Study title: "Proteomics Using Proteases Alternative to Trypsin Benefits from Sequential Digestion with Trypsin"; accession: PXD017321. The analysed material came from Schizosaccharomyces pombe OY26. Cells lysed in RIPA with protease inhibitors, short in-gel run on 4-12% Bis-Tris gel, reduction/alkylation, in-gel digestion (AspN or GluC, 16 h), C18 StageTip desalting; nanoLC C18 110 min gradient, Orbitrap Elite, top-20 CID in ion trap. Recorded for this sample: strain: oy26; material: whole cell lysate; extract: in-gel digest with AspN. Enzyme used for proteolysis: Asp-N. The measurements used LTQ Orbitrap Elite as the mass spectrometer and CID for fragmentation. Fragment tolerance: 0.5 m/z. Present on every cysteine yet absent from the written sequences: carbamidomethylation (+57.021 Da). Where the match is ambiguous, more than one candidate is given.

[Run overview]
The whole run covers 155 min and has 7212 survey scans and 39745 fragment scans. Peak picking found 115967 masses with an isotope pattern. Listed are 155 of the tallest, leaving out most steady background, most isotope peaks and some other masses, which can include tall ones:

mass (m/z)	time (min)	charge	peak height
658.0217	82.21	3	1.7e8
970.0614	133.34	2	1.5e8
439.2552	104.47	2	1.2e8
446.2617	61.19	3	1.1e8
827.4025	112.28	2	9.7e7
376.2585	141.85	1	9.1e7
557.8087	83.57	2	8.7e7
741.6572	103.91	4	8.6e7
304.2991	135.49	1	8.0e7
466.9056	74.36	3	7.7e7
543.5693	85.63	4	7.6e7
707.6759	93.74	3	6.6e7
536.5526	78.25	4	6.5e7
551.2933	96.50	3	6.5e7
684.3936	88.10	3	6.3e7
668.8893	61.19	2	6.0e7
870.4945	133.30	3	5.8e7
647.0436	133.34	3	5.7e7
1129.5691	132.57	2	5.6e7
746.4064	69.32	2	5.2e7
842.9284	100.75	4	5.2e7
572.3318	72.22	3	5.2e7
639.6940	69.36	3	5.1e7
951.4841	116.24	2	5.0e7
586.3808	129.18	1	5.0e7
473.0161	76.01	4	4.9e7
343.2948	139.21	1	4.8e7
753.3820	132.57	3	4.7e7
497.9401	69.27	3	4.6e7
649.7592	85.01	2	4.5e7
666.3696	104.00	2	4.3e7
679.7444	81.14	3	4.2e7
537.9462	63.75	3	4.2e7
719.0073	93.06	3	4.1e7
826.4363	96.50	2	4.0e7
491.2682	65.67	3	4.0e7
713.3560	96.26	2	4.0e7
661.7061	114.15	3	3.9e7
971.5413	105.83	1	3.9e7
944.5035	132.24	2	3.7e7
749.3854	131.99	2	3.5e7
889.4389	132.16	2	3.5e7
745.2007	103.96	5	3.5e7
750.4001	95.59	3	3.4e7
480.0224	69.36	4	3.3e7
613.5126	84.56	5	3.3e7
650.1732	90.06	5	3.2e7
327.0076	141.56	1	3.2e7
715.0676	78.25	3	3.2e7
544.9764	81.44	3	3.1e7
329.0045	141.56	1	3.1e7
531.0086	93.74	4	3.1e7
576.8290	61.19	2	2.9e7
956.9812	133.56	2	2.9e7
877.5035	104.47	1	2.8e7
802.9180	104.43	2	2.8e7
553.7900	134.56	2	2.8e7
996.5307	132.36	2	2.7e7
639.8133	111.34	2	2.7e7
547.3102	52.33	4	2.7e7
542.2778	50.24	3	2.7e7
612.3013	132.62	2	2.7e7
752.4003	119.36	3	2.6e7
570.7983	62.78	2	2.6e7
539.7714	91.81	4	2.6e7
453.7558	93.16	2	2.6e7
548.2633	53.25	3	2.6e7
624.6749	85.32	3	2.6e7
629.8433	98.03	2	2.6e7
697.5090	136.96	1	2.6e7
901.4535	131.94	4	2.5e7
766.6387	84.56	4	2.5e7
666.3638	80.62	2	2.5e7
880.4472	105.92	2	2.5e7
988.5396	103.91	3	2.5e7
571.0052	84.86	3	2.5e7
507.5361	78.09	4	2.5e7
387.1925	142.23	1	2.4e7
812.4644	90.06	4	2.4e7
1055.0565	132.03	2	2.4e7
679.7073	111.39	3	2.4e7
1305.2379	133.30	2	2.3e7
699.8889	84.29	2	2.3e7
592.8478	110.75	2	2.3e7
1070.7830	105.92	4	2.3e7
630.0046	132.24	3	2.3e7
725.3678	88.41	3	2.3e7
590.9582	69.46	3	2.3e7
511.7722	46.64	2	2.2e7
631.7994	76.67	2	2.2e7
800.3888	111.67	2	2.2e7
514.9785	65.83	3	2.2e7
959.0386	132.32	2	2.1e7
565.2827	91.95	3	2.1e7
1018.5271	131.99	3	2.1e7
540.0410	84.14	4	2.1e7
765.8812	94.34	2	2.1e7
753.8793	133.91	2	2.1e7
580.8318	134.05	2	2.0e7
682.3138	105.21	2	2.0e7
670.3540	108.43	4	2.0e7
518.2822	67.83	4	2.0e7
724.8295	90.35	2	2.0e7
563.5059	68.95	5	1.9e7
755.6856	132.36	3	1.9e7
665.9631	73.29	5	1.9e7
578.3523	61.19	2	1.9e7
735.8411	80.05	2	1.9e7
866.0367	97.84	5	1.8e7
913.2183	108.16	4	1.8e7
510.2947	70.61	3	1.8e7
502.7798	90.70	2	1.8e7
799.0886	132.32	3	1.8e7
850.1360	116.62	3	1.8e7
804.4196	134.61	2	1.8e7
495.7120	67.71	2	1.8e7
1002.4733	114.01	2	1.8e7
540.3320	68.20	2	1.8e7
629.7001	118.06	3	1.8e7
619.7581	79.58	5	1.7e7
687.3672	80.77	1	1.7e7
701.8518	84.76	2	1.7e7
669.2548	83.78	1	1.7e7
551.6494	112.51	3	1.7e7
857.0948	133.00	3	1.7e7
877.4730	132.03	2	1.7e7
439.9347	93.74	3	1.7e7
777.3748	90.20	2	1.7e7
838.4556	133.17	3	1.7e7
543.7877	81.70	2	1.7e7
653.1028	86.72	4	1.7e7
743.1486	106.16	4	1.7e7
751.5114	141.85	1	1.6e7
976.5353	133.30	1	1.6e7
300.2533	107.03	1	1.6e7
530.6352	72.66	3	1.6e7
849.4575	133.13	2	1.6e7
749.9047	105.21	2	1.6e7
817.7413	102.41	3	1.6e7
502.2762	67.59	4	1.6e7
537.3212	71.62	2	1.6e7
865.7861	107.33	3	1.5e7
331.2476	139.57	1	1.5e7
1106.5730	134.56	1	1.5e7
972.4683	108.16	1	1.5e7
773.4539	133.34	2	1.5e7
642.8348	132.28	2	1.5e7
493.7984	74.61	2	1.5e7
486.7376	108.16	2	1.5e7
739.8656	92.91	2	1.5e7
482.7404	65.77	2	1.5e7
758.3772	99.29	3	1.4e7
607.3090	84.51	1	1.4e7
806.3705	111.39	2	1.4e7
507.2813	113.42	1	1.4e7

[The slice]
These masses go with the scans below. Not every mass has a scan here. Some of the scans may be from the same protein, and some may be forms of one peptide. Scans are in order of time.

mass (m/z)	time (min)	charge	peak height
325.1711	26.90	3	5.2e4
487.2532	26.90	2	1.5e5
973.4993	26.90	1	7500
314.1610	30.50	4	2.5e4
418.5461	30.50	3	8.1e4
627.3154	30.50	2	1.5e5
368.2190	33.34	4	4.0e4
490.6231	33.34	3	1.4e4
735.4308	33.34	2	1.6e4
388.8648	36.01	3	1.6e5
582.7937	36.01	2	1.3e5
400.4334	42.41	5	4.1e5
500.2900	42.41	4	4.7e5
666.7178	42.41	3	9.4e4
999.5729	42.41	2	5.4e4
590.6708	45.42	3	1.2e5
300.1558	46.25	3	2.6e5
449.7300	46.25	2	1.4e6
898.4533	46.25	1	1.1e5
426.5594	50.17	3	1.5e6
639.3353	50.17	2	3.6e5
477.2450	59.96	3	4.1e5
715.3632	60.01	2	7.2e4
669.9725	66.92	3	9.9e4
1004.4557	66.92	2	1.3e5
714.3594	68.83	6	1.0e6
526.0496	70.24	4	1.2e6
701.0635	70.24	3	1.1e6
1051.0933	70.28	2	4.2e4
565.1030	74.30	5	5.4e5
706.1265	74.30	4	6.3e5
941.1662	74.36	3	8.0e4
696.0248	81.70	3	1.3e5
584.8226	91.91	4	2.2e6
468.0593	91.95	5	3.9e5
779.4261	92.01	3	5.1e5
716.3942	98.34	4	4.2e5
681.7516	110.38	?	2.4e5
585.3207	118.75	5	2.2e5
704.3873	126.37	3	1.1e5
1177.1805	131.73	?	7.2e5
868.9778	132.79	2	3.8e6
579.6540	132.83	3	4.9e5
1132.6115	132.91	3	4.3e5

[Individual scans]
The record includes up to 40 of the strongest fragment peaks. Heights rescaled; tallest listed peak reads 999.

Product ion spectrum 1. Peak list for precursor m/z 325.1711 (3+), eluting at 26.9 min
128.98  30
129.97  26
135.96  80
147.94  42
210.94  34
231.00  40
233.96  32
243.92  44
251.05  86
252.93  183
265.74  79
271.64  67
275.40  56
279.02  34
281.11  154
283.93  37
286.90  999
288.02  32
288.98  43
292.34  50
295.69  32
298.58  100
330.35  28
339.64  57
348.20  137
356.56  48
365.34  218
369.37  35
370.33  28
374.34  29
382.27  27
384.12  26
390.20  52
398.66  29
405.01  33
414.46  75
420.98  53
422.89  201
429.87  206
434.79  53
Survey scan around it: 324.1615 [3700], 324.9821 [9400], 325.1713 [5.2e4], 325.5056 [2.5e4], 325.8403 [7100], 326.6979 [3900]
ID: DYKKKYE
Match probability: 0.95
Next best: none in contention
From: Keratin, type II cytoskeletal 2 epidermal (KRT2, P35908, Homo sapiens) (or a close relative), a common contaminant
Ions assigned: {"286.90": "y6³⁺", "429.87": "y6²⁺", "348.20": "y5²⁺", "251.05": "a2", "135.96": "Y immonium", "279.02": "b2"}

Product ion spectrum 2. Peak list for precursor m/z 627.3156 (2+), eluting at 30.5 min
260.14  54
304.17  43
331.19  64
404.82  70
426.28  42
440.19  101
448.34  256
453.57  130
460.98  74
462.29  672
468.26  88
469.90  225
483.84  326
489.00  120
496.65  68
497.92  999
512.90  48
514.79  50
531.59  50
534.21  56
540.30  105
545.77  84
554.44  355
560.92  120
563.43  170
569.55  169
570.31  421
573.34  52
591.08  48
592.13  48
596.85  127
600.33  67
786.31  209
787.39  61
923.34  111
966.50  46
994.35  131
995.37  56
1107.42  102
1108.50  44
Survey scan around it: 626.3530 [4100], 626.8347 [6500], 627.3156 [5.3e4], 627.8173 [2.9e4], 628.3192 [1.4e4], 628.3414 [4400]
ID: DAEQRGEHALK
Match probability: 0.99
Next best: none in contention
From: Keratin, type II cytoskeletal 2 epidermal (KRT2, P35908, Homo sapiens) (or a close relative), a common contaminant
Ions assigned: {"497.92": "b9²⁺", "462.29": "b8²⁺", "554.44": "b10²⁺", "469.90": "y8²⁺", "786.31": "b7", "994.35": "b9", "560.92": "y10-H2O²⁺", "923.34": "b8", "1107.42": "b10", "468.26": "y4", "600.33": "b5", "331.19": "y3", "787.39": "b7 M+1", "995.37": "b9 M+1", "534.21": "y9²⁺", "260.14": "y2", "1108.50": "b10 M+1"}

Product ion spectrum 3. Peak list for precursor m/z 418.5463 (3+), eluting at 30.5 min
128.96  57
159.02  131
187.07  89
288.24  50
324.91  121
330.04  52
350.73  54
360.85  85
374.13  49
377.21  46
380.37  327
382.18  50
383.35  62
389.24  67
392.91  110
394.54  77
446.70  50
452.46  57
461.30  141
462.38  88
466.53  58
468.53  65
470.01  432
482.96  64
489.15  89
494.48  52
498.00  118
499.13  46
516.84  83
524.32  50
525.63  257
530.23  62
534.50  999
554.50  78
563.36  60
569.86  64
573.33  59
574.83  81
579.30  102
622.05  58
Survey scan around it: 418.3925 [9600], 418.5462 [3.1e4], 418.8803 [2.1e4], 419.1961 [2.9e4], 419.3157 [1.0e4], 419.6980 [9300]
The same neutral mass as scan 2, in a different charge state and at about the same time. Shared peaks include scan 2's b9²⁺, b10²⁺, y8²⁺ and y9²⁺.
ID: DAEQRGEHALK
Match probability: 0.99
Next best: none in contention
From: Keratin, type II cytoskeletal 2 epidermal (KRT2, P35908, Homo sapiens) (or a close relative), a common contaminant
Ions assigned: {"534.50": "y9²⁺", "470.01": "y8²⁺", "380.37": "y10³⁺", "159.02": "a2", "498.00": "b9²⁺", "579.30": "y5-H2O", "187.07": "b2", "554.50": "b10²⁺", "569.86": "y10²⁺"}

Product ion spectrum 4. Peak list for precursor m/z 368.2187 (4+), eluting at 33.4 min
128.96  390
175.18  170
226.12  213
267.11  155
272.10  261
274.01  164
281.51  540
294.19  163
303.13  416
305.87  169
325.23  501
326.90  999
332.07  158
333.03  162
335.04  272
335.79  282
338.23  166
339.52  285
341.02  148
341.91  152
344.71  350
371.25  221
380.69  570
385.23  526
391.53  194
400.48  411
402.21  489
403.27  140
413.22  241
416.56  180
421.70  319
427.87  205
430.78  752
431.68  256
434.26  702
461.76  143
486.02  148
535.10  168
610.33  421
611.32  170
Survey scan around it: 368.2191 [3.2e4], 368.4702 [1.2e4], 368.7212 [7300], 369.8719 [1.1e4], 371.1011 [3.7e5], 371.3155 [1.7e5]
ID: DRIPKTATGKVQR
Match probability: 0.99
Next best: none in contention
From: Oxalate--CoA ligase (pcs60, O74976)
Ions assigned: {"430.78": "y8²⁺", "380.69": "y7²⁺", "385.23": "b3", "402.21": "y3", "610.33": "b5", "303.13": "y2", "400.48": "y11³⁺", "344.71": "y6²⁺", "272.10": "b2", "175.18": "y1", "611.32": "b5 M+1", "305.87": "b5²⁺", "294.19": "y5²⁺", "461.76": "b9-H2O²⁺", "403.27": "y3 M+1"}

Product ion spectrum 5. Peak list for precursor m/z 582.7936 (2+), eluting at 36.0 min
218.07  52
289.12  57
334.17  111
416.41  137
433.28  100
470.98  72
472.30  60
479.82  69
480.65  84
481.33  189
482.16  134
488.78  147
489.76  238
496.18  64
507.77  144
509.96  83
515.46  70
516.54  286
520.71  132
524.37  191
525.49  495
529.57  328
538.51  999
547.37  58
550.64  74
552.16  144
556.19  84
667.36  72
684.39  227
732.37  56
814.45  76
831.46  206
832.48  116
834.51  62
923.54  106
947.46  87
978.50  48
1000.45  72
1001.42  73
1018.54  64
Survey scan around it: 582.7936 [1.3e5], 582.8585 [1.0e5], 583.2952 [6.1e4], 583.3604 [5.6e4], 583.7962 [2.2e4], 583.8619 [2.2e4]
ID: DAFFNHSKAK
Match probability: 0.99
Next best: none in contention
From: Oxalate--CoA ligase (pcs60, O74976)
Ions assigned: {"525.49": "y9²⁺", "489.76": "y8²⁺", "684.39": "y6", "831.46": "y7", "481.33": "b4", "416.41": "y7²⁺", "832.48": "y7 M+1", "334.17": "b3", "433.28": "y4", "947.46": "b8", "509.96": "b9²⁺", "814.45": "y7-NH3", "1001.42": "b9-NH3", "1000.45": "b9-H2O", "667.36": "y6-NH3", "1018.54": "b9", "732.37": "b6", "218.07": "y2", "978.50": "y8"}

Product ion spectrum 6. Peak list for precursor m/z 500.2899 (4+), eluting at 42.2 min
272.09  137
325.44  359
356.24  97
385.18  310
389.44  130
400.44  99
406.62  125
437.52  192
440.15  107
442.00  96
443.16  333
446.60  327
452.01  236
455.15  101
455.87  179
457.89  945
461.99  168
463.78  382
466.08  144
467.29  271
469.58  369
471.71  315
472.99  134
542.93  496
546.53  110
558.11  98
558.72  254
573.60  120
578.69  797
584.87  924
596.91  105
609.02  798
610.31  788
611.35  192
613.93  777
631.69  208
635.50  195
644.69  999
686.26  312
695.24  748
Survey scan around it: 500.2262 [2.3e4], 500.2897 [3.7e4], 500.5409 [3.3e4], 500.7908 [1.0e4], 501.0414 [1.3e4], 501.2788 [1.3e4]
Against scan 4, the neutral mass is about 528.28 Da heavier. The peaks in common include that scan's b2, b3 and b5. Shifted by that mass, divided by the ion's charge: scan 4's y5²⁺ to 558.72 (y9²⁺ here), y6²⁺ to 609.02 (y10²⁺ here), y7²⁺ to 644.69 (y11²⁺ here), y8²⁺ to 695.24 (y12²⁺ here).
ID: DRIPKTATGKVQRRLVC
Match probability: 0.99
Next best: none in contention
From: Oxalate--CoA ligase (pcs60, O74976)
Ions assigned: {"644.69": "y11²⁺", "609.02": "y10²⁺", "610.31": "b5", "695.24": "y12²⁺", "463.78": "y12³⁺", "385.18": "b3", "558.72": "y9²⁺", "611.35": "b5 M+1", "461.99": "b9-H2O²⁺", "272.09": "b2", "356.24": "b6²⁺"}

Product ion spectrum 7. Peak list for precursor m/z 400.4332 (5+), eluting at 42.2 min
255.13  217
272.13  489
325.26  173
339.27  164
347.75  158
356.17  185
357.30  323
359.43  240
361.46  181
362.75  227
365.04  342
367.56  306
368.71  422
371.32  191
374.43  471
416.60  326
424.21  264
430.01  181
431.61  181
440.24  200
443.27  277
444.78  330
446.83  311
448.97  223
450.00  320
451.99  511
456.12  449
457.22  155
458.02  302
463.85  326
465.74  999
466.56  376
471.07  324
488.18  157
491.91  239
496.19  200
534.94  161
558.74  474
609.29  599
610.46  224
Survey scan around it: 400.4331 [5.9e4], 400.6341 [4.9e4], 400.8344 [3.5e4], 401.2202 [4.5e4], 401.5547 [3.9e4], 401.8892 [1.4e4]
The same neutral mass as scan 6, in a different charge state and at about the same time. The peaks in common include that scan's b2, b6²⁺, y9²⁺, y10²⁺ and y12³⁺.
ID: DRIPKTATGKVQRRLVC
Match probability: 0.99
Next best: none in contention
From: Oxalate--CoA ligase (pcs60, O74976)
Ions assigned: {"609.29": "y10²⁺", "272.13": "b2", "558.74": "y9²⁺", "463.85": "y12³⁺", "471.07": "b9²⁺", "357.30": "a3", "255.13": "b2-NH3", "356.17": "b6²⁺", "534.94": "b10²⁺"}

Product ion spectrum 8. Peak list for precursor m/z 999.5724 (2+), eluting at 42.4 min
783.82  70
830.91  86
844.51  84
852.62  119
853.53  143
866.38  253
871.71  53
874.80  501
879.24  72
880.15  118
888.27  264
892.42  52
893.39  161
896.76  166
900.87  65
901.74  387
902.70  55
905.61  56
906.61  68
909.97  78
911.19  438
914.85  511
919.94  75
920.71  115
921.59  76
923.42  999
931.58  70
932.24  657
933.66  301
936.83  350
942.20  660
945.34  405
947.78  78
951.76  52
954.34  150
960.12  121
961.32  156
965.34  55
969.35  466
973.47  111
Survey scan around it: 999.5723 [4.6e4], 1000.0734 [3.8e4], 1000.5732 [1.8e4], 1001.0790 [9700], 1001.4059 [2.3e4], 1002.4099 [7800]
ID: DRIPKTATGKVQRRLVC
Match probability: 0.60
Next best: none in contention
From: Oxalate--CoA ligase (pcs60, O74976), if the peptide is right
Ions assigned: {"942.20": "y16²⁺", "866.38": "b8-NH3"}

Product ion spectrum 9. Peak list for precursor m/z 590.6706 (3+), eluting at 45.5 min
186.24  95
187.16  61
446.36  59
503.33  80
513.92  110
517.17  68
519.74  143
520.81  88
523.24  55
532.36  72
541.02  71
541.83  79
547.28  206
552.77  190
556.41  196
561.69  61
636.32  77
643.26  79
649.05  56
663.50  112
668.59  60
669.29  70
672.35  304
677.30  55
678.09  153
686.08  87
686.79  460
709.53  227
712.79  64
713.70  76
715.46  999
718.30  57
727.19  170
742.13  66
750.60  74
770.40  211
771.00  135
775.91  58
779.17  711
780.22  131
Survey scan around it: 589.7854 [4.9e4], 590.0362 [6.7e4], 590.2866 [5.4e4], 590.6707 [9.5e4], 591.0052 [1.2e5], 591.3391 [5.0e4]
ID: unassigned

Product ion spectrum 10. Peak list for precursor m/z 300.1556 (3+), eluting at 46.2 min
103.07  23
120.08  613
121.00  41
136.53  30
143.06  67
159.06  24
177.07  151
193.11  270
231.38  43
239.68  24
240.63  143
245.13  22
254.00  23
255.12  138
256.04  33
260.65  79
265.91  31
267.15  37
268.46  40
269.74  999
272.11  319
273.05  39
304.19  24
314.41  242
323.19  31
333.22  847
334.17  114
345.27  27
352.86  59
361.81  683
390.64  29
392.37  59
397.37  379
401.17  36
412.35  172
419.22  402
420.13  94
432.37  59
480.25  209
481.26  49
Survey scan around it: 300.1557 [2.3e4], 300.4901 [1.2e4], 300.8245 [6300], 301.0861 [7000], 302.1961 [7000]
ID: DRFFRTG
Match probability: 0.99
Next best: none in contention
From: Oxalate--CoA ligase (pcs60, O74976)
Ions assigned: {"333.22": "y3", "361.81": "b5²⁺", "120.08": "F immonium", "419.22": "b3", "272.11": "b2", "314.41": "y5²⁺", "480.25": "y4", "412.35": "b6²⁺", "177.07": "y2", "240.63": "y4²⁺", "255.12": "b2-NH3", "420.13": "b3 M+1", "392.37": "y6²⁺", "481.26": "y4 M+1", "401.17": "b3-H2O", "159.06": "y2-H2O"}

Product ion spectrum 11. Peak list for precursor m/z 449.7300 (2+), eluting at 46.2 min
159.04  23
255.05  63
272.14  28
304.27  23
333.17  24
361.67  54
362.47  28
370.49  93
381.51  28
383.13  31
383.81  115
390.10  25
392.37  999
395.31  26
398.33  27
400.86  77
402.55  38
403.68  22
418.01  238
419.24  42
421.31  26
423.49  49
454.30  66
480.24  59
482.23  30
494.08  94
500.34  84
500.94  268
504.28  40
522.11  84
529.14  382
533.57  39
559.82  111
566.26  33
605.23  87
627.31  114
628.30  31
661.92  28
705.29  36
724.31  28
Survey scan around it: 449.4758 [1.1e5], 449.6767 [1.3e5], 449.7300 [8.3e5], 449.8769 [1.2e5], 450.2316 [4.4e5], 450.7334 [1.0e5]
The same neutral mass as scan 10, in a different charge state and at about the same time. Shared peaks include that scan's b2, y3, y4 and y6²⁺.
ID: DRFFRTG
Match probability: 0.99
Next best: none in contention
From: Oxalate--CoA ligase (pcs60, O74976)
Ions assigned: {"392.37": "y6²⁺", "627.31": "y5", "255.05": "b2-NH3", "480.24": "y4", "705.29": "b5-NH3", "566.26": "b4", "628.30": "y5 M+1", "272.14": "b2", "333.17": "y3", "159.04": "y2-H2O"}

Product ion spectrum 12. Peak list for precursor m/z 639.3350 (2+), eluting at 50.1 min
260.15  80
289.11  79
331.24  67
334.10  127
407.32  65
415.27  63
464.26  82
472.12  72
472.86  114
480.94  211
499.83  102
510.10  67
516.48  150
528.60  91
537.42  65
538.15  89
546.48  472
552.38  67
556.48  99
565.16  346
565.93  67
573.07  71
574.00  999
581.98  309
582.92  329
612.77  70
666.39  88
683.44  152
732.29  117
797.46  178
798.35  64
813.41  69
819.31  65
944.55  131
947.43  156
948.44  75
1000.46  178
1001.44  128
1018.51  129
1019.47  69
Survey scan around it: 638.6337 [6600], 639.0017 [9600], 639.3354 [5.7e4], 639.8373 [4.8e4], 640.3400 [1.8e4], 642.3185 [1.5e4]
Compared with scan 5, this peptide measures about 113.08 Da heavier. The peaks in common include that scan's b3, b6, b8 and b9. Shifted by that mass, divided by the ion's charge: scan 5's y2 to 331.24 (y3 here), y6 to 797.46 (y7 here), y7 to 944.55 (y8 here), y7²⁺ to 472.86 (y8²⁺ here), y9²⁺ to 581.98 (y10²⁺ here).
ID: DAFFNHSKAKL
Match probability: 0.99
Next best: none in contention
From: Oxalate--CoA ligase (pcs60, O74976)
Ions assigned: {"574.00": "b10²⁺", "546.48": "y5 or y9²⁺", "581.98": "y10²⁺", "1000.46": "b9-H2O", "797.46": "y7", "947.43": "b8", "683.44": "y6", "944.55": "y8", "1018.51": "b9", "334.10": "b3", "732.29": "b6", "472.86": "y8²⁺", "666.39": "y6-NH3", "260.15": "y2", "948.44": "b8 M+1", "1019.47": "b9 M+1", "331.24": "y3", "819.31": "b7", "537.42": "y9-H2O²⁺", "798.35": "y7 M+1"}

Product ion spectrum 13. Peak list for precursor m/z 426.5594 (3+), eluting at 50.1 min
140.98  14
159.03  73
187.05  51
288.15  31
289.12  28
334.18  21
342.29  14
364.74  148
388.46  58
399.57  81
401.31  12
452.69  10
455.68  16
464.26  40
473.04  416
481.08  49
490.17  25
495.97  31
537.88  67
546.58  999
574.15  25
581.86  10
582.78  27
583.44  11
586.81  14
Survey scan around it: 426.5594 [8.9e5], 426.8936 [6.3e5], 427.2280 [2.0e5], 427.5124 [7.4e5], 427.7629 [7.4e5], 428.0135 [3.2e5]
Compared with scan 5, the neutral mass is about 113.08 Da heavier. Recurring here: that scan's b3 and b4. Moved by the same mass, divided by the ion's charge: scan 5's y7²⁺ to 473.04 (y8²⁺ here), y8²⁺ to 546.58 (y9²⁺ here).
ID: DAFFNHSKAKL
Match probability: 0.99
Next best: none in contention
From: Oxalate--CoA ligase (pcs60, O74976)
Ions assigned: {"546.58": "y9²⁺", "473.04": "y8²⁺", "364.74": "y9³⁺", "399.57": "y7²⁺", "159.03": "a2", "388.46": "y10³⁺", "187.05": "b2", "481.08": "b4", "334.18": "b3"}

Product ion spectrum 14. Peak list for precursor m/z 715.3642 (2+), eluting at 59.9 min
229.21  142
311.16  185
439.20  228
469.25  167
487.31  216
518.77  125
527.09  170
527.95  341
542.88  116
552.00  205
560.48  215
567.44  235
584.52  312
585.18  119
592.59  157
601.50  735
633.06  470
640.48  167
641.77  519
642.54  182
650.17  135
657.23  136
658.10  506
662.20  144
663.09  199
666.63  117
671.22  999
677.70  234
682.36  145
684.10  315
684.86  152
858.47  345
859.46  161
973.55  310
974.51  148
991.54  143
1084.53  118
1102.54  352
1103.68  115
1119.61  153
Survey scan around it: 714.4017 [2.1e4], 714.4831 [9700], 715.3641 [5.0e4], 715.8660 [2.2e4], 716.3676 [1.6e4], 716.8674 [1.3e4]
ID: DLVEDYKKKYE
Match probability: 0.99
Next best: none in contention
From: Keratin, type II cytoskeletal 2 epidermal (KRT2, P35908, Homo sapiens) (or a close relative), a common contaminant
Ions assigned: {"601.50": "y9²⁺", "641.77": "b10²⁺", "658.10": "y10²⁺", "1102.54": "y8", "858.47": "y6", "973.55": "y7", "567.44": "y4", "439.20": "y3 or b4-H2O", "487.31": "y7²⁺ or b8-H2O²⁺", "560.48": "b9²⁺", "311.16": "y2", "859.46": "y6 M+1", "1119.61": "b9", "991.54": "b8", "229.21": "b2", "1084.53": "y8-H2O", "1103.68": "y8 M+1"}

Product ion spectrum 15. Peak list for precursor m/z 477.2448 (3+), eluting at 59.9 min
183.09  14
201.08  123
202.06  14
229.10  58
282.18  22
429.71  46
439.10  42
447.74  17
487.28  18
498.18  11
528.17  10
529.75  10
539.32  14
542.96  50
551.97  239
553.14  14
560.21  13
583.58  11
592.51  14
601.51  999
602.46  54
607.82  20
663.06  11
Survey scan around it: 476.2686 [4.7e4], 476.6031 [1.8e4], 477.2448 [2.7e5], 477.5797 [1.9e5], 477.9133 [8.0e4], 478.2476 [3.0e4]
ID: DLVEDYKKKYE
Match probability: 0.99
Next best: none in contention
From: Keratin, type II cytoskeletal 2 epidermal (KRT2, P35908, Homo sapiens) (or a close relative), a common contaminant
Ions assigned: {"601.51": "y9²⁺", "551.97": "y8²⁺", "201.08": "a2", "229.10": "b2", "542.96": "y8-H2O²⁺", "429.71": "y6²⁺"}

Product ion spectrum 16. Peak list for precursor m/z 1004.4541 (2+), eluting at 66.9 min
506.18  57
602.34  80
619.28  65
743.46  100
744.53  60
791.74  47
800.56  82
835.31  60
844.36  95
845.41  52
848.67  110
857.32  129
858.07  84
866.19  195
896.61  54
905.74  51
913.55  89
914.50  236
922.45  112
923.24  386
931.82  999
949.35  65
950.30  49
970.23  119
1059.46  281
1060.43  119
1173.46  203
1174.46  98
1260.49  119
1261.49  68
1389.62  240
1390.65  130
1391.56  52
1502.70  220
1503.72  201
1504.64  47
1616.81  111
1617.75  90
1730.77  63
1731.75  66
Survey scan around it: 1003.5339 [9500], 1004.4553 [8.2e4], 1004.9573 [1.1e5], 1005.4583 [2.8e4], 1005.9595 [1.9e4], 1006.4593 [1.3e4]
ID: DGLTAERTSQNSELNNMQ
Match probability: 0.99
Next best: none in contention
From: Keratin, type II cytoskeletal 2 epidermal (KRT2, P35908, Homo sapiens) (or a close relative), a common contaminant
Ions assigned: {"931.82": "b17²⁺ or b9", "1059.46": "b10", "1389.62": "b13", "914.50": "b9-NH3", "1502.70": "b14", "1173.46": "b11", "1503.72": "b14 M+1", "866.19": "b16²⁺", "1390.65": "b13 M+1", "1060.43": "b10 M+1", "1260.49": "b12", "1616.81": "b15", "743.46": "b7", "1174.46": "b11 M+1", "844.36": "b8", "1617.75": "b15 M+1", "913.55": "b9-H2O", "602.34": "y5-NH3", "1261.49": "b12 M+1", "1731.75": "b16 M+1", "949.35": "y8", "619.28": "y5", "1730.77": "b16", "744.53": "b7 M+1", "835.31": "y7", "506.18": "y4", "845.41": "b8 M+1", "950.30": "y8 M+1"}

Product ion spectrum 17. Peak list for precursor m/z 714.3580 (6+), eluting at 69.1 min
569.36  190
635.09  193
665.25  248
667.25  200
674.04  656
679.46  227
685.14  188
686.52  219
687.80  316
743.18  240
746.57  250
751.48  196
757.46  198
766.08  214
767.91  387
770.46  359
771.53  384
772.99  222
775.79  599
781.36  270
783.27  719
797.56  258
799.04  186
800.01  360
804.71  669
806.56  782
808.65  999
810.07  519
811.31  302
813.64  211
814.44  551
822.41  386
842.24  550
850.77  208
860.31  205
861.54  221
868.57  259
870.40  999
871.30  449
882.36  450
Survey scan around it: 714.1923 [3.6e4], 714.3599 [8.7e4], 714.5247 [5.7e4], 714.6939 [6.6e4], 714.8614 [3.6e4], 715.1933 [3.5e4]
ID: DQKGN[Deamidated]EMPQGKEGEICVRGINVTKGYLNNPAANKSSFTK
Match probability: 0.20
Next best: DQ[Deamidated]KGNEMPQGKEGEICVRGINVTKGYLNNPAANKSSFTK [0.15]; DQKGNEMPQGKEGEICVRGINVTKGYLNNPAANKSSFTK with an M+1 precursor [0.15]; DQKGNEMPQGKEGEICVRGIN[Deamidated]VTKGYLNNPAANKSSFTK [0.10]
From: Oxalate--CoA ligase (pcs60, O74976), if the peptide is right
Ions assigned (first sequence): {"882.36": "y8", "569.36": "y5"}

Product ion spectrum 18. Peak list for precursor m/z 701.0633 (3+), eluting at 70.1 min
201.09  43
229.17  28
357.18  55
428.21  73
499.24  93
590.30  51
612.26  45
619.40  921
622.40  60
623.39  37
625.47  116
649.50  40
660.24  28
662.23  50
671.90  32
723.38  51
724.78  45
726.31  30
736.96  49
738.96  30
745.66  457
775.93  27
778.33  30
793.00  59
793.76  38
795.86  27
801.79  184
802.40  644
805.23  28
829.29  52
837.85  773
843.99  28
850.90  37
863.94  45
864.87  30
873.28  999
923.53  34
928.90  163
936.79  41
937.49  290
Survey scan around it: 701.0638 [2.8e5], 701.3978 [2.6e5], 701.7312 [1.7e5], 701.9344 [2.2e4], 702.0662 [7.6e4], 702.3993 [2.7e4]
ID: DIQAAINPVAGKTVTPKQLH
Match probability: 0.90
Next best: none in contention
From: Oxalate--CoA ligase (pcs60, O74976)
Ions assigned: {"873.28": "y17²⁺", "837.85": "y16²⁺", "802.40": "y15²⁺", "745.66": "y14²⁺", "937.49": "y18²⁺", "625.47": "y18³⁺", "499.24": "b5", "428.21": "b4", "622.40": "y5", "793.00": "y15-H2O²⁺", "357.18": "b3", "723.38": "y6", "612.26": "b6", "201.09": "a2", "923.53": "y8", "726.31": "b7", "229.17": "b2", "843.99": "b17-H2O²⁺"}

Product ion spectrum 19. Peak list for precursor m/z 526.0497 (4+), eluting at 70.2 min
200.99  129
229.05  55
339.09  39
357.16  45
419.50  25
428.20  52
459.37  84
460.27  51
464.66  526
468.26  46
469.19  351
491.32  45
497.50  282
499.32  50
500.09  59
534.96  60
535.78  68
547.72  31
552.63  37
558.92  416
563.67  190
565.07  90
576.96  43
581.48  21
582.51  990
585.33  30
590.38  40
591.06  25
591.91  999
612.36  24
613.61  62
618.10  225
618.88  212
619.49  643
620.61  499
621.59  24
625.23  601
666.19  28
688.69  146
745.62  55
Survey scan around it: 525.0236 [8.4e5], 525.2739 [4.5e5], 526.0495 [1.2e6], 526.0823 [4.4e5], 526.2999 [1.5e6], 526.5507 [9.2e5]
Same neutral mass as scan 18, at another charge and at about the same time. The peaks in common include that scan's b2, b3, b4, b5, b6, y14²⁺ and y18³⁺.
ID: DIQAAINPVAGKTVTPKQLH
Match probability: 0.90
Next best: none in contention
From: Oxalate--CoA ligase (pcs60, O74976)
Ions assigned: {"582.51": "y17³⁺", "625.23": "y18³⁺", "558.92": "y16³⁺", "497.50": "b10²⁺ or y14³⁺", "688.69": "y13²⁺", "200.99": "a2", "459.37": "y13³⁺", "229.05": "b2", "745.62": "y14²⁺", "428.20": "b4", "499.32": "b5", "357.16": "b3", "339.09": "b3-H2O", "612.36": "b6"}

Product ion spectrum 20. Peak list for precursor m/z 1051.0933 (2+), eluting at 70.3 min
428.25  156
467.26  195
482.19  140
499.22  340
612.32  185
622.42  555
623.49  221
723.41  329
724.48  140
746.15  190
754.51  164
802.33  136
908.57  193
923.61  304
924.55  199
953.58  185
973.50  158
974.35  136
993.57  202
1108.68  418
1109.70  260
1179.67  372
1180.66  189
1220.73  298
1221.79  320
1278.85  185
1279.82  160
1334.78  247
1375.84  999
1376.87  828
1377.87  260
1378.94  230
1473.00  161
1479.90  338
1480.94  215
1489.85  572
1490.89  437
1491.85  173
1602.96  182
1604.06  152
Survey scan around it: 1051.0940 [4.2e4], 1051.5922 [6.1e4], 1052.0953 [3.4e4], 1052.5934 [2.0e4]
Same neutral mass as scan 19, in a different charge state and at about the same time. The peaks in common include that scan's b4, b5 and b6.
ID: DIQAAINPVAGKTVTPKQLH
Match probability: 0.99
Next best: none in contention
From: Oxalate--CoA ligase (pcs60, O74976)
Ions assigned: {"1375.84": "y13", "1376.87": "y13 M+1", "1489.85": "y14", "622.42": "y5", "1490.89": "y14 M+1", "1108.68": "y10", "1179.67": "y11", "499.22": "b5", "1479.90": "b15", "723.41": "y6", "923.61": "y8", "1109.70": "y10 M+1", "623.49": "y5 M+1", "1480.94": "b15 M+1", "993.57": "b10", "924.55": "y8 M+1", "1180.66": "y11 M+1", "612.32": "b6", "1278.85": "y12", "1602.96": "y15", "428.25": "b4", "1604.06": "y15 M+1", "482.19": "b5-NH3", "724.48": "y6 M+1", "802.33": "y15²⁺"}

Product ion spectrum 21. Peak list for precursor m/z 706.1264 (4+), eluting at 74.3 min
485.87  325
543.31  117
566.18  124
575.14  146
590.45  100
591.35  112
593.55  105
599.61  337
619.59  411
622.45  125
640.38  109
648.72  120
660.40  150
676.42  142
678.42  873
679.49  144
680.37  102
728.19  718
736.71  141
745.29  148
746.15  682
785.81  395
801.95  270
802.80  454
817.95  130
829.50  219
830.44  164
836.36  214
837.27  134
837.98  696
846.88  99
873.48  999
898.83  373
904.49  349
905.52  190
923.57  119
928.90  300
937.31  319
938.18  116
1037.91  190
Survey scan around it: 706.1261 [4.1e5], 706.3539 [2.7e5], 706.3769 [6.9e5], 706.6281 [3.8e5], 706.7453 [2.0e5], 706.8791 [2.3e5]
Against scan 20, the neutral mass is about 720.30 Da heavier. Recurring here: that scan's y5, y8 and y15²⁺.
ID: DEKYGQDIQAAINPVAGKTVTPKQLH
Match probability: 0.90
Next best: none in contention
From: Oxalate--CoA ligase (pcs60, O74976)
Ions assigned: {"873.48": "y17²⁺", "837.98": "y16²⁺", "937.31": "y18²⁺", "801.95": "y15²⁺", "836.36": "b7", "745.29": "y14²⁺", "575.14": "b10²⁺ or b5-H2O", "837.27": "b7 M+1", "622.45": "y5", "923.57": "y8", "590.45": "y11²⁺"}

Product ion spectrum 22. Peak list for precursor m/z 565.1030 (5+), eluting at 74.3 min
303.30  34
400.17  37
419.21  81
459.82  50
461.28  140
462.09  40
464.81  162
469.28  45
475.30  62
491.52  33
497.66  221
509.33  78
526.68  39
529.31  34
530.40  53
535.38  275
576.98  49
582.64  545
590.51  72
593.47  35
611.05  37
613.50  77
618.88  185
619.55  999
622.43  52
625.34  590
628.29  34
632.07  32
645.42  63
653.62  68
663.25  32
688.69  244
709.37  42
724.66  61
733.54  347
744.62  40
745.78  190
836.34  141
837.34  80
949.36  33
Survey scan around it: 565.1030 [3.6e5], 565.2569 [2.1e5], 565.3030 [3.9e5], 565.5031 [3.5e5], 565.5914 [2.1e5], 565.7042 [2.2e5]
The same neutral mass as scan 21, at another charge and at about the same time. The peaks in common include that scan's b7, y5, y11²⁺ and y14²⁺.
ID: DEKYGQDIQAAINPVAGKTVTPKQLH
Match probability: 0.90
Next best: none in contention
From: Oxalate--CoA ligase (pcs60, O74976)
Ions assigned: {"625.34": "y18³⁺", "582.64": "y17³⁺", "535.38": "y15³⁺", "688.69": "y13²⁺", "497.66": "y14³⁺", "745.78": "y14²⁺", "836.34": "b7", "837.34": "b7 M+1", "590.51": "y11²⁺", "475.30": "b8²⁺", "622.43": "y5", "949.36": "b8"}

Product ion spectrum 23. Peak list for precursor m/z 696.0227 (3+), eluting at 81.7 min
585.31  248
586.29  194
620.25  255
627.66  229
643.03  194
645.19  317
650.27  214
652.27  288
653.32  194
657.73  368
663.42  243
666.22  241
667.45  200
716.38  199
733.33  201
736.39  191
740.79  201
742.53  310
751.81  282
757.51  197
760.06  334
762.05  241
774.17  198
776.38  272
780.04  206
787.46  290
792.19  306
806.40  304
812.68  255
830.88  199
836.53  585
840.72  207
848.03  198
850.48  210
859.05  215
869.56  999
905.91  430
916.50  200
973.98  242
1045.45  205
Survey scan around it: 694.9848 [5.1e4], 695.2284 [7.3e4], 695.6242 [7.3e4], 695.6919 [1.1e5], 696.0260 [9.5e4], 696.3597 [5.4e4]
ID: DARNKLN[Deamidated]DLEEALQQAKE
Match probability: 0.45
Next best: DARN[Deamidated]KLNDLEEALQQAKE [0.30]; DARNKLNDLEEALQQAKE with an M+1 precursor [0.15]
Either deamidation, or the instrument picked a heavier isotope.
From: Keratin, type II cytoskeletal 2 epidermal (KRT2, P35908, Homo sapiens) (or a close relative), a common contaminant
Ions assigned (first sequence): {"905.91": "b16²⁺", "657.73": "y17³⁺", "742.53": "b13²⁺", "806.40": "b14²⁺", "787.46": "y7", "585.31": "b5", "650.27": "b11²⁺", "1045.45": "y9", "916.50": "y8", "716.38": "y6"}

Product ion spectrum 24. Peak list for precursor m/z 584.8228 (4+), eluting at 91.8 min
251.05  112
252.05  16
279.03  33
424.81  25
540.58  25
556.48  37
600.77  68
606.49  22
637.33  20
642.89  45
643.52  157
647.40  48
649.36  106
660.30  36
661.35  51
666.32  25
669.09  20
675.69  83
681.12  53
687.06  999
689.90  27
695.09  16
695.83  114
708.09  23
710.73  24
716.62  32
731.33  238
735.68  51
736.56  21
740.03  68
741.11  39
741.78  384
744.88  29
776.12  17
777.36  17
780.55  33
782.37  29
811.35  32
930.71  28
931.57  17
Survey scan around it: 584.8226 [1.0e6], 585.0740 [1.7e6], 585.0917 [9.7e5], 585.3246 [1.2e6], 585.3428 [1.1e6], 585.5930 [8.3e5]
ID: DYLEQKVAAFKIPKKFYFT
Match probability: 0.99
Next best: none in contention
From: Oxalate--CoA ligase (pcs60, O74976)
Ions assigned: {"687.06": "y17³⁺", "731.33": "y12²⁺", "643.52": "y16-H2O³⁺ or y16-NH3³⁺", "695.83": "y11²⁺", "251.05": "a2", "649.36": "b5", "647.40": "b11²⁺", "279.03": "b2", "780.55": "y13²⁺"}

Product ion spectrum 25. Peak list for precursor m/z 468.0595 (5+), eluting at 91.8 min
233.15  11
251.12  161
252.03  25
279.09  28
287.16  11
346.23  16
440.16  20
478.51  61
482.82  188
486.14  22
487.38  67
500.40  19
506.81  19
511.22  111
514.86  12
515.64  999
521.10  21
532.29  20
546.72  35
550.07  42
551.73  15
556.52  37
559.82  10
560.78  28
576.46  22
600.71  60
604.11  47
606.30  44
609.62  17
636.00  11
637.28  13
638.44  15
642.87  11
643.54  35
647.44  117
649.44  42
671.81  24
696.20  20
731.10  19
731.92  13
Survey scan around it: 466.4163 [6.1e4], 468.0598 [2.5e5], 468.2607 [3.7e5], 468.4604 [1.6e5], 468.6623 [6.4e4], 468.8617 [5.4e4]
ID: DYLEQKVAAFKIPKKFYFT
Match probability: 0.90
Next best: none in contention
From: Oxalate--CoA ligase (pcs60, O74976)
Ions assigned: {"251.12": "a2", "647.44": "b11²⁺", "279.09": "b2", "521.10": "b4"}

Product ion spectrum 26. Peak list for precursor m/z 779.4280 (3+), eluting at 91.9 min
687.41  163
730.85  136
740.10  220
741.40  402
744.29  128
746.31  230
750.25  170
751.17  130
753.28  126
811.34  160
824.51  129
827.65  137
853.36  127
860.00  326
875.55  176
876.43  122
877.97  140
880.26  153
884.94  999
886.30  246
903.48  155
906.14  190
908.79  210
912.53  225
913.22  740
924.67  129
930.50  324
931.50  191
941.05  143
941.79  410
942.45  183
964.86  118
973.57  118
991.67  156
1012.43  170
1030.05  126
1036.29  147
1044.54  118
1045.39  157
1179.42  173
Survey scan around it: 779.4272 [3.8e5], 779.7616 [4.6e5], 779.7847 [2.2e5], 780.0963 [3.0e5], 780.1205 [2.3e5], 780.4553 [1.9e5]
ID: DYLEQKVAAFKIPKKFYFT
Match probability: 0.75
Next best: VPARGHQKVAIDIDFASQTIIG [0.15]
More than one sequence is compatible with the scan.
From: Oxalate--CoA ligase (pcs60, O74976), if the peptide is right
Ions assigned (first sequence): {"741.40": "y18³⁺", "930.50": "y7", "912.53": "y7-H2O", "908.79": "y15²⁺", "931.50": "y7 M+1", "730.85": "y12²⁺"}

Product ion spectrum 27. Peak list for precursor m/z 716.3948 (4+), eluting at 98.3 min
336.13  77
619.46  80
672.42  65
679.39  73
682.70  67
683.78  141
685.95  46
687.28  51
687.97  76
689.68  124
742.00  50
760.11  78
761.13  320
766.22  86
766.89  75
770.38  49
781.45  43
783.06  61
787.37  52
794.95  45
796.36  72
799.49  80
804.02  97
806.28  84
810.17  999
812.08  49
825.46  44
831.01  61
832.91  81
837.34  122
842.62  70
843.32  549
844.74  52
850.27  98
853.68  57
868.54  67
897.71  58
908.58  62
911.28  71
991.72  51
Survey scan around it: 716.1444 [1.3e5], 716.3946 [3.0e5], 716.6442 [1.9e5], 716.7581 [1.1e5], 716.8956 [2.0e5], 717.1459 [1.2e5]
ID: DGYVFITGRIKELVNRGGEKISPAEI with an M+1 precursor
Match probability: 0.90
Next best: none in contention
From: Oxalate--CoA ligase (pcs60, O74976)
Ions assigned: {"810.17": "y22³⁺", "761.13": "y21³⁺", "683.78": "y19-H2O³⁺ or y19-NH3³⁺", "689.68": "y19³⁺", "804.02": "y22-H2O³⁺", "806.28": "y15²⁺ or b22-NH3³⁺", "336.13": "b3", "868.54": "y8-H2O", "742.00": "y14²⁺"}

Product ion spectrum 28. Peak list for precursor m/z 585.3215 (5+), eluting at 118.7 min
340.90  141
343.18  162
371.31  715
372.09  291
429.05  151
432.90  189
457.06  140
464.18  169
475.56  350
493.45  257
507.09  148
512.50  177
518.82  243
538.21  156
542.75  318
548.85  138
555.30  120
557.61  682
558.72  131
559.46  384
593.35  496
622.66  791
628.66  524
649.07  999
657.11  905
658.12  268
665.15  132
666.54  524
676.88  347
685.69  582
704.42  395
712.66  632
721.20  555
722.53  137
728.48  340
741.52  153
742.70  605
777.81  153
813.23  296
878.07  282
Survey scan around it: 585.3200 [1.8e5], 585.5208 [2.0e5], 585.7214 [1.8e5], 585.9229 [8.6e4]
ID: DARNKLNDLEEALQQAKEDLARLLR
Match probability: 0.99
Next best: none in contention
From: Keratin, type II cytoskeletal 2 epidermal (KRT2, P35908, Homo sapiens) (or a close relative), a common contaminant
Ions assigned: {"657.11": "y11²⁺", "371.31": "y6²⁺", "557.61": "y4 or y9²⁺", "742.70": "y19³⁺", "685.69": "b12²⁺", "721.20": "y12²⁺", "628.66": "y5 or y16³⁺", "704.42": "y18³⁺", "813.23": "y14²⁺", "493.45": "y8²⁺", "518.82": "y13³⁺", "464.18": "b8²⁺", "343.18": "b3", "741.52": "y6", "777.81": "y13²⁺", "457.06": "b4"}

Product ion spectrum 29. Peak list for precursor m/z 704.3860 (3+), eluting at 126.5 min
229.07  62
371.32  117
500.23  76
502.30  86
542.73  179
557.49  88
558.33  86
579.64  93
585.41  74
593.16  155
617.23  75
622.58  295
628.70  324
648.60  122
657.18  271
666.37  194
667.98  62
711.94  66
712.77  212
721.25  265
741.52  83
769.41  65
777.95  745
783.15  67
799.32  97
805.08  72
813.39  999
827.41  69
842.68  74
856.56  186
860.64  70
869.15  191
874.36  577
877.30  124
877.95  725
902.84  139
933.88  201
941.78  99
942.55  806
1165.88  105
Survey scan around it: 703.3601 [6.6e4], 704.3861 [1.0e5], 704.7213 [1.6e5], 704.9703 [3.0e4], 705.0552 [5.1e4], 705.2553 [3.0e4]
Against scan 28, the neutral mass is about 811.43 Da lighter. The peaks in common include that scan's y6, y6²⁺, y11²⁺, y12²⁺ and y14²⁺.
ID: DLEEALQQAKEDLARLLR
Match probability: 0.99
Next best: none in contention
From: Keratin, type II cytoskeletal 2 epidermal (KRT2, P35908, Homo sapiens) (or a close relative), a common contaminant
Ions assigned: {"813.39": "y14²⁺", "777.95": "b14²⁺ or y13²⁺", "877.95": "y15²⁺", "657.18": "y11²⁺", "721.25": "y12²⁺", "666.37": "y17³⁺", "856.56": "y7", "542.73": "y14³⁺", "593.16": "y10²⁺", "371.32": "y6²⁺", "799.32": "b7", "557.49": "y4", "741.52": "y6", "500.23": "b9²⁺", "585.41": "y15³⁺", "711.94": "y12-H2O²⁺", "229.07": "b2"}

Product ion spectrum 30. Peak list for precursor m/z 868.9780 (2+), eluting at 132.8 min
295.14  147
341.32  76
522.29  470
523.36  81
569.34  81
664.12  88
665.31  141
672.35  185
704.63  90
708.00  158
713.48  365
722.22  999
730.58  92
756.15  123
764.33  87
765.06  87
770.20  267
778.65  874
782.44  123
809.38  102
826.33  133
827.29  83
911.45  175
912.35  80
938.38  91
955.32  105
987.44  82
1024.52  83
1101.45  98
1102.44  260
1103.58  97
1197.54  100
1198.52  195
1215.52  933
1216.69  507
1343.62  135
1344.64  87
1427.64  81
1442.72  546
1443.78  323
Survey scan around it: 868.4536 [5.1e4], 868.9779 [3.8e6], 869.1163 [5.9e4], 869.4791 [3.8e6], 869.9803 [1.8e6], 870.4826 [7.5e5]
ID: DLLNQEIEFLKVLY
Match probability: 0.99
Next best: none in contention
From: Keratin, type II cytoskeletal 2 epidermal (KRT2, P35908, Homo sapiens) (or a close relative), a common contaminant
Ions assigned: {"722.22": "b12²⁺", "1215.52": "b10", "778.65": "b13²⁺", "1442.72": "b12", "1216.69": "b10 M+1", "522.29": "y4", "713.48": "b6", "1443.78": "b12 M+1", "1102.44": "b9", "1198.52": "b10-NH3", "672.35": "b11²⁺", "911.45": "y7", "295.14": "y2", "1343.62": "b11", "826.33": "b7", "782.44": "y6", "955.32": "b8", "809.38": "b7-NH3", "1197.54": "b10-H2O", "1103.58": "b9 M+1", "938.38": "b8-NH3", "1344.64": "b11 M+1", "764.33": "y6-H2O", "1024.52": "y8", "827.29": "b7 M+1", "523.36": "y4 M+1", "912.35": "y7 M+1"}

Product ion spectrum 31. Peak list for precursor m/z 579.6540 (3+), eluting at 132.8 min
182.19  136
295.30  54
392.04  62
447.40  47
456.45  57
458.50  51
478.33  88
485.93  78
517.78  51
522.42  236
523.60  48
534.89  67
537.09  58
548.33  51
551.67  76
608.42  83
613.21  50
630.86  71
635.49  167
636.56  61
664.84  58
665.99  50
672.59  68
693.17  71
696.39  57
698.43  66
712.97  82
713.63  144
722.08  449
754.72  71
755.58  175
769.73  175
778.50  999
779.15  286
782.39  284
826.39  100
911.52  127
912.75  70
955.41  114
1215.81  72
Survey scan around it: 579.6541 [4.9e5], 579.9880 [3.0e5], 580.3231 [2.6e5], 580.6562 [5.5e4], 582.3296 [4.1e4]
Same neutral mass as scan 30, at another charge and at about the same time. The peaks in common include that scan's b10, b11²⁺, b12²⁺, b13²⁺, y2, y4, y6 and y7.
ID: DLLNQEIEFLKVLY
Match probability: 0.99
Next best: none in contention
From: Keratin, type II cytoskeletal 2 epidermal (KRT2, P35908, Homo sapiens) (or a close relative), a common contaminant
Ions assigned: {"778.50": "b13²⁺", "722.08": "b12²⁺", "782.39": "y6", "522.42": "y4", "769.73": "b13-H2O²⁺", "635.49": "y5", "182.19": "y1", "911.52": "y7", "955.41": "b8", "826.39": "b7", "478.33": "b8²⁺", "608.42": "b10²⁺", "712.97": "b12-H2O²⁺", "551.67": "b9²⁺", "1215.81": "b10", "672.59": "b11²⁺", "698.43": "y11²⁺", "392.04": "y6²⁺", "636.56": "y5 M+1", "696.39": "b6-NH3", "295.30": "y2", "523.60": "y4 M+1", "447.40": "y7-H2O²⁺"}

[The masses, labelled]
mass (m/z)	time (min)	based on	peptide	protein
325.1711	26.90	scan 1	DYKKKYE	KRT2 of Homo sapiens (or a close relative), a contaminant
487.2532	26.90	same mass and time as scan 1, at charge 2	DYKKKYE	KRT2 of Homo sapiens (or a close relative), a contaminant
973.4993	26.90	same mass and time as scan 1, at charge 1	DYKKKYE	KRT2 of Homo sapiens (or a close relative), a contaminant
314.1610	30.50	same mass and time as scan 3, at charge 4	DAEQRGEHALK	KRT2 of Homo sapiens (or a close relative), a contaminant
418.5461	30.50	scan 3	DAEQRGEHALK	KRT2 of Homo sapiens (or a close relative), a contaminant
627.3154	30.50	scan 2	DAEQRGEHALK	KRT2 of Homo sapiens (or a close relative), a contaminant
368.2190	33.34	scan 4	DRIPKTATGKVQR	pcs60
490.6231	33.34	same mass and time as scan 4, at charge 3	DRIPKTATGKVQR	pcs60
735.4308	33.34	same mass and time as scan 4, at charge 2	DRIPKTATGKVQR	pcs60
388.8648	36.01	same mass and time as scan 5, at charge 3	DAFFNHSKAK	pcs60
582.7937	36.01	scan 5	DAFFNHSKAK	pcs60
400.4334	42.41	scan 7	DRIPKTATGKVQRRLVC	pcs60
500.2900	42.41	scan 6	DRIPKTATGKVQRRLVC	pcs60
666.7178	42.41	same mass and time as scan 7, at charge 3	DRIPKTATGKVQRRLVC	pcs60
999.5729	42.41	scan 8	DRIPKTATGKVQRRLVC (uncertain)	pcs60, if the peptide is right
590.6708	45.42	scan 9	no label	-
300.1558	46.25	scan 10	DRFFRTG	pcs60
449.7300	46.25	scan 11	DRFFRTG	pcs60
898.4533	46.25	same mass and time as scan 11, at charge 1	DRFFRTG	pcs60
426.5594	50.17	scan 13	DAFFNHSKAKL	pcs60
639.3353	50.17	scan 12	DAFFNHSKAKL	pcs60
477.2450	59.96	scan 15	DLVEDYKKKYE	KRT2 of Homo sapiens (or a close relative), a contaminant
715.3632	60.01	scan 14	DLVEDYKKKYE	KRT2 of Homo sapiens (or a close relative), a contaminant
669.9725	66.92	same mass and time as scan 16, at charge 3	DGLTAERTSQNSELNNMQ	KRT2 of Homo sapiens (or a close relative), a contaminant
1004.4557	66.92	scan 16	DGLTAERTSQNSELNNMQ	KRT2 of Homo sapiens (or a close relative), a contaminant
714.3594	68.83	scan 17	DQKGN[Deamidated]EMPQGKEGEICVRGINVTKGYLNNPAANKSSFTK (only a guess)	pcs60, if the peptide is right
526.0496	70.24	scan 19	DIQAAINPVAGKTVTPKQLH	pcs60
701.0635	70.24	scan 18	DIQAAINPVAGKTVTPKQLH	pcs60
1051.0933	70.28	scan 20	DIQAAINPVAGKTVTPKQLH	pcs60
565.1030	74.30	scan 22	DEKYGQDIQAAINPVAGKTVTPKQLH	pcs60
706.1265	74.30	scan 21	DEKYGQDIQAAINPVAGKTVTPKQLH	pcs60
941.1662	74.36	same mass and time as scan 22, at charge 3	DEKYGQDIQAAINPVAGKTVTPKQLH	pcs60
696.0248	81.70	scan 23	DARNKLN[Deamidated]DLEEALQQAKE (uncertain)	KRT2 of Homo sapiens (or a close relative), a contaminant
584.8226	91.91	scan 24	DYLEQKVAAFKIPKKFYFT	pcs60
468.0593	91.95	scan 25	DYLEQKVAAFKIPKKFYFT	pcs60
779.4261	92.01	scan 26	DYLEQKVAAFKIPKKFYFT (uncertain)	pcs60, if the peptide is right
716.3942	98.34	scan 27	DGYVFITGRIKELVNRGGEKISPAEI with an M+1 precursor	pcs60
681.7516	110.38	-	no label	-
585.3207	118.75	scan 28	DARNKLNDLEEALQQAKEDLARLLR	KRT2 of Homo sapiens (or a close relative), a contaminant
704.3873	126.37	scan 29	DLEEALQQAKEDLARLLR	KRT2 of Homo sapiens (or a close relative), a contaminant
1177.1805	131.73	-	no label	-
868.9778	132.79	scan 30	DLLNQEIEFLKVLY	KRT2 of Homo sapiens (or a close relative), a contaminant
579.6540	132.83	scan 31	DLLNQEIEFLKVLY	KRT2 of Homo sapiens (or a close relative), a contaminant
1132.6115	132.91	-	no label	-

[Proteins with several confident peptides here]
- Scans 1, 2, 3, 14, 15, 16, 23, 28, 29, 30 and 31: 8 peptides of Keratin, type II cytoskeletal 2 epidermal (KRT2, P35908, Homo sapiens), a common contaminant. These scans cover residues 241-269, 304-317 and 426-461 of its 639 residues.
- Scans 4, 5, 6, 7, 10, 11, 12, 13, 18, 19, 20, 21, 22, 24, 25 and 27: 9 peptides of Oxalate--CoA ligase (pcs60, O74976). These scans cover residues 381-387, 395-420 and 440-512 of its 512 residues. Scans 8, 17 and 26 may belong here too.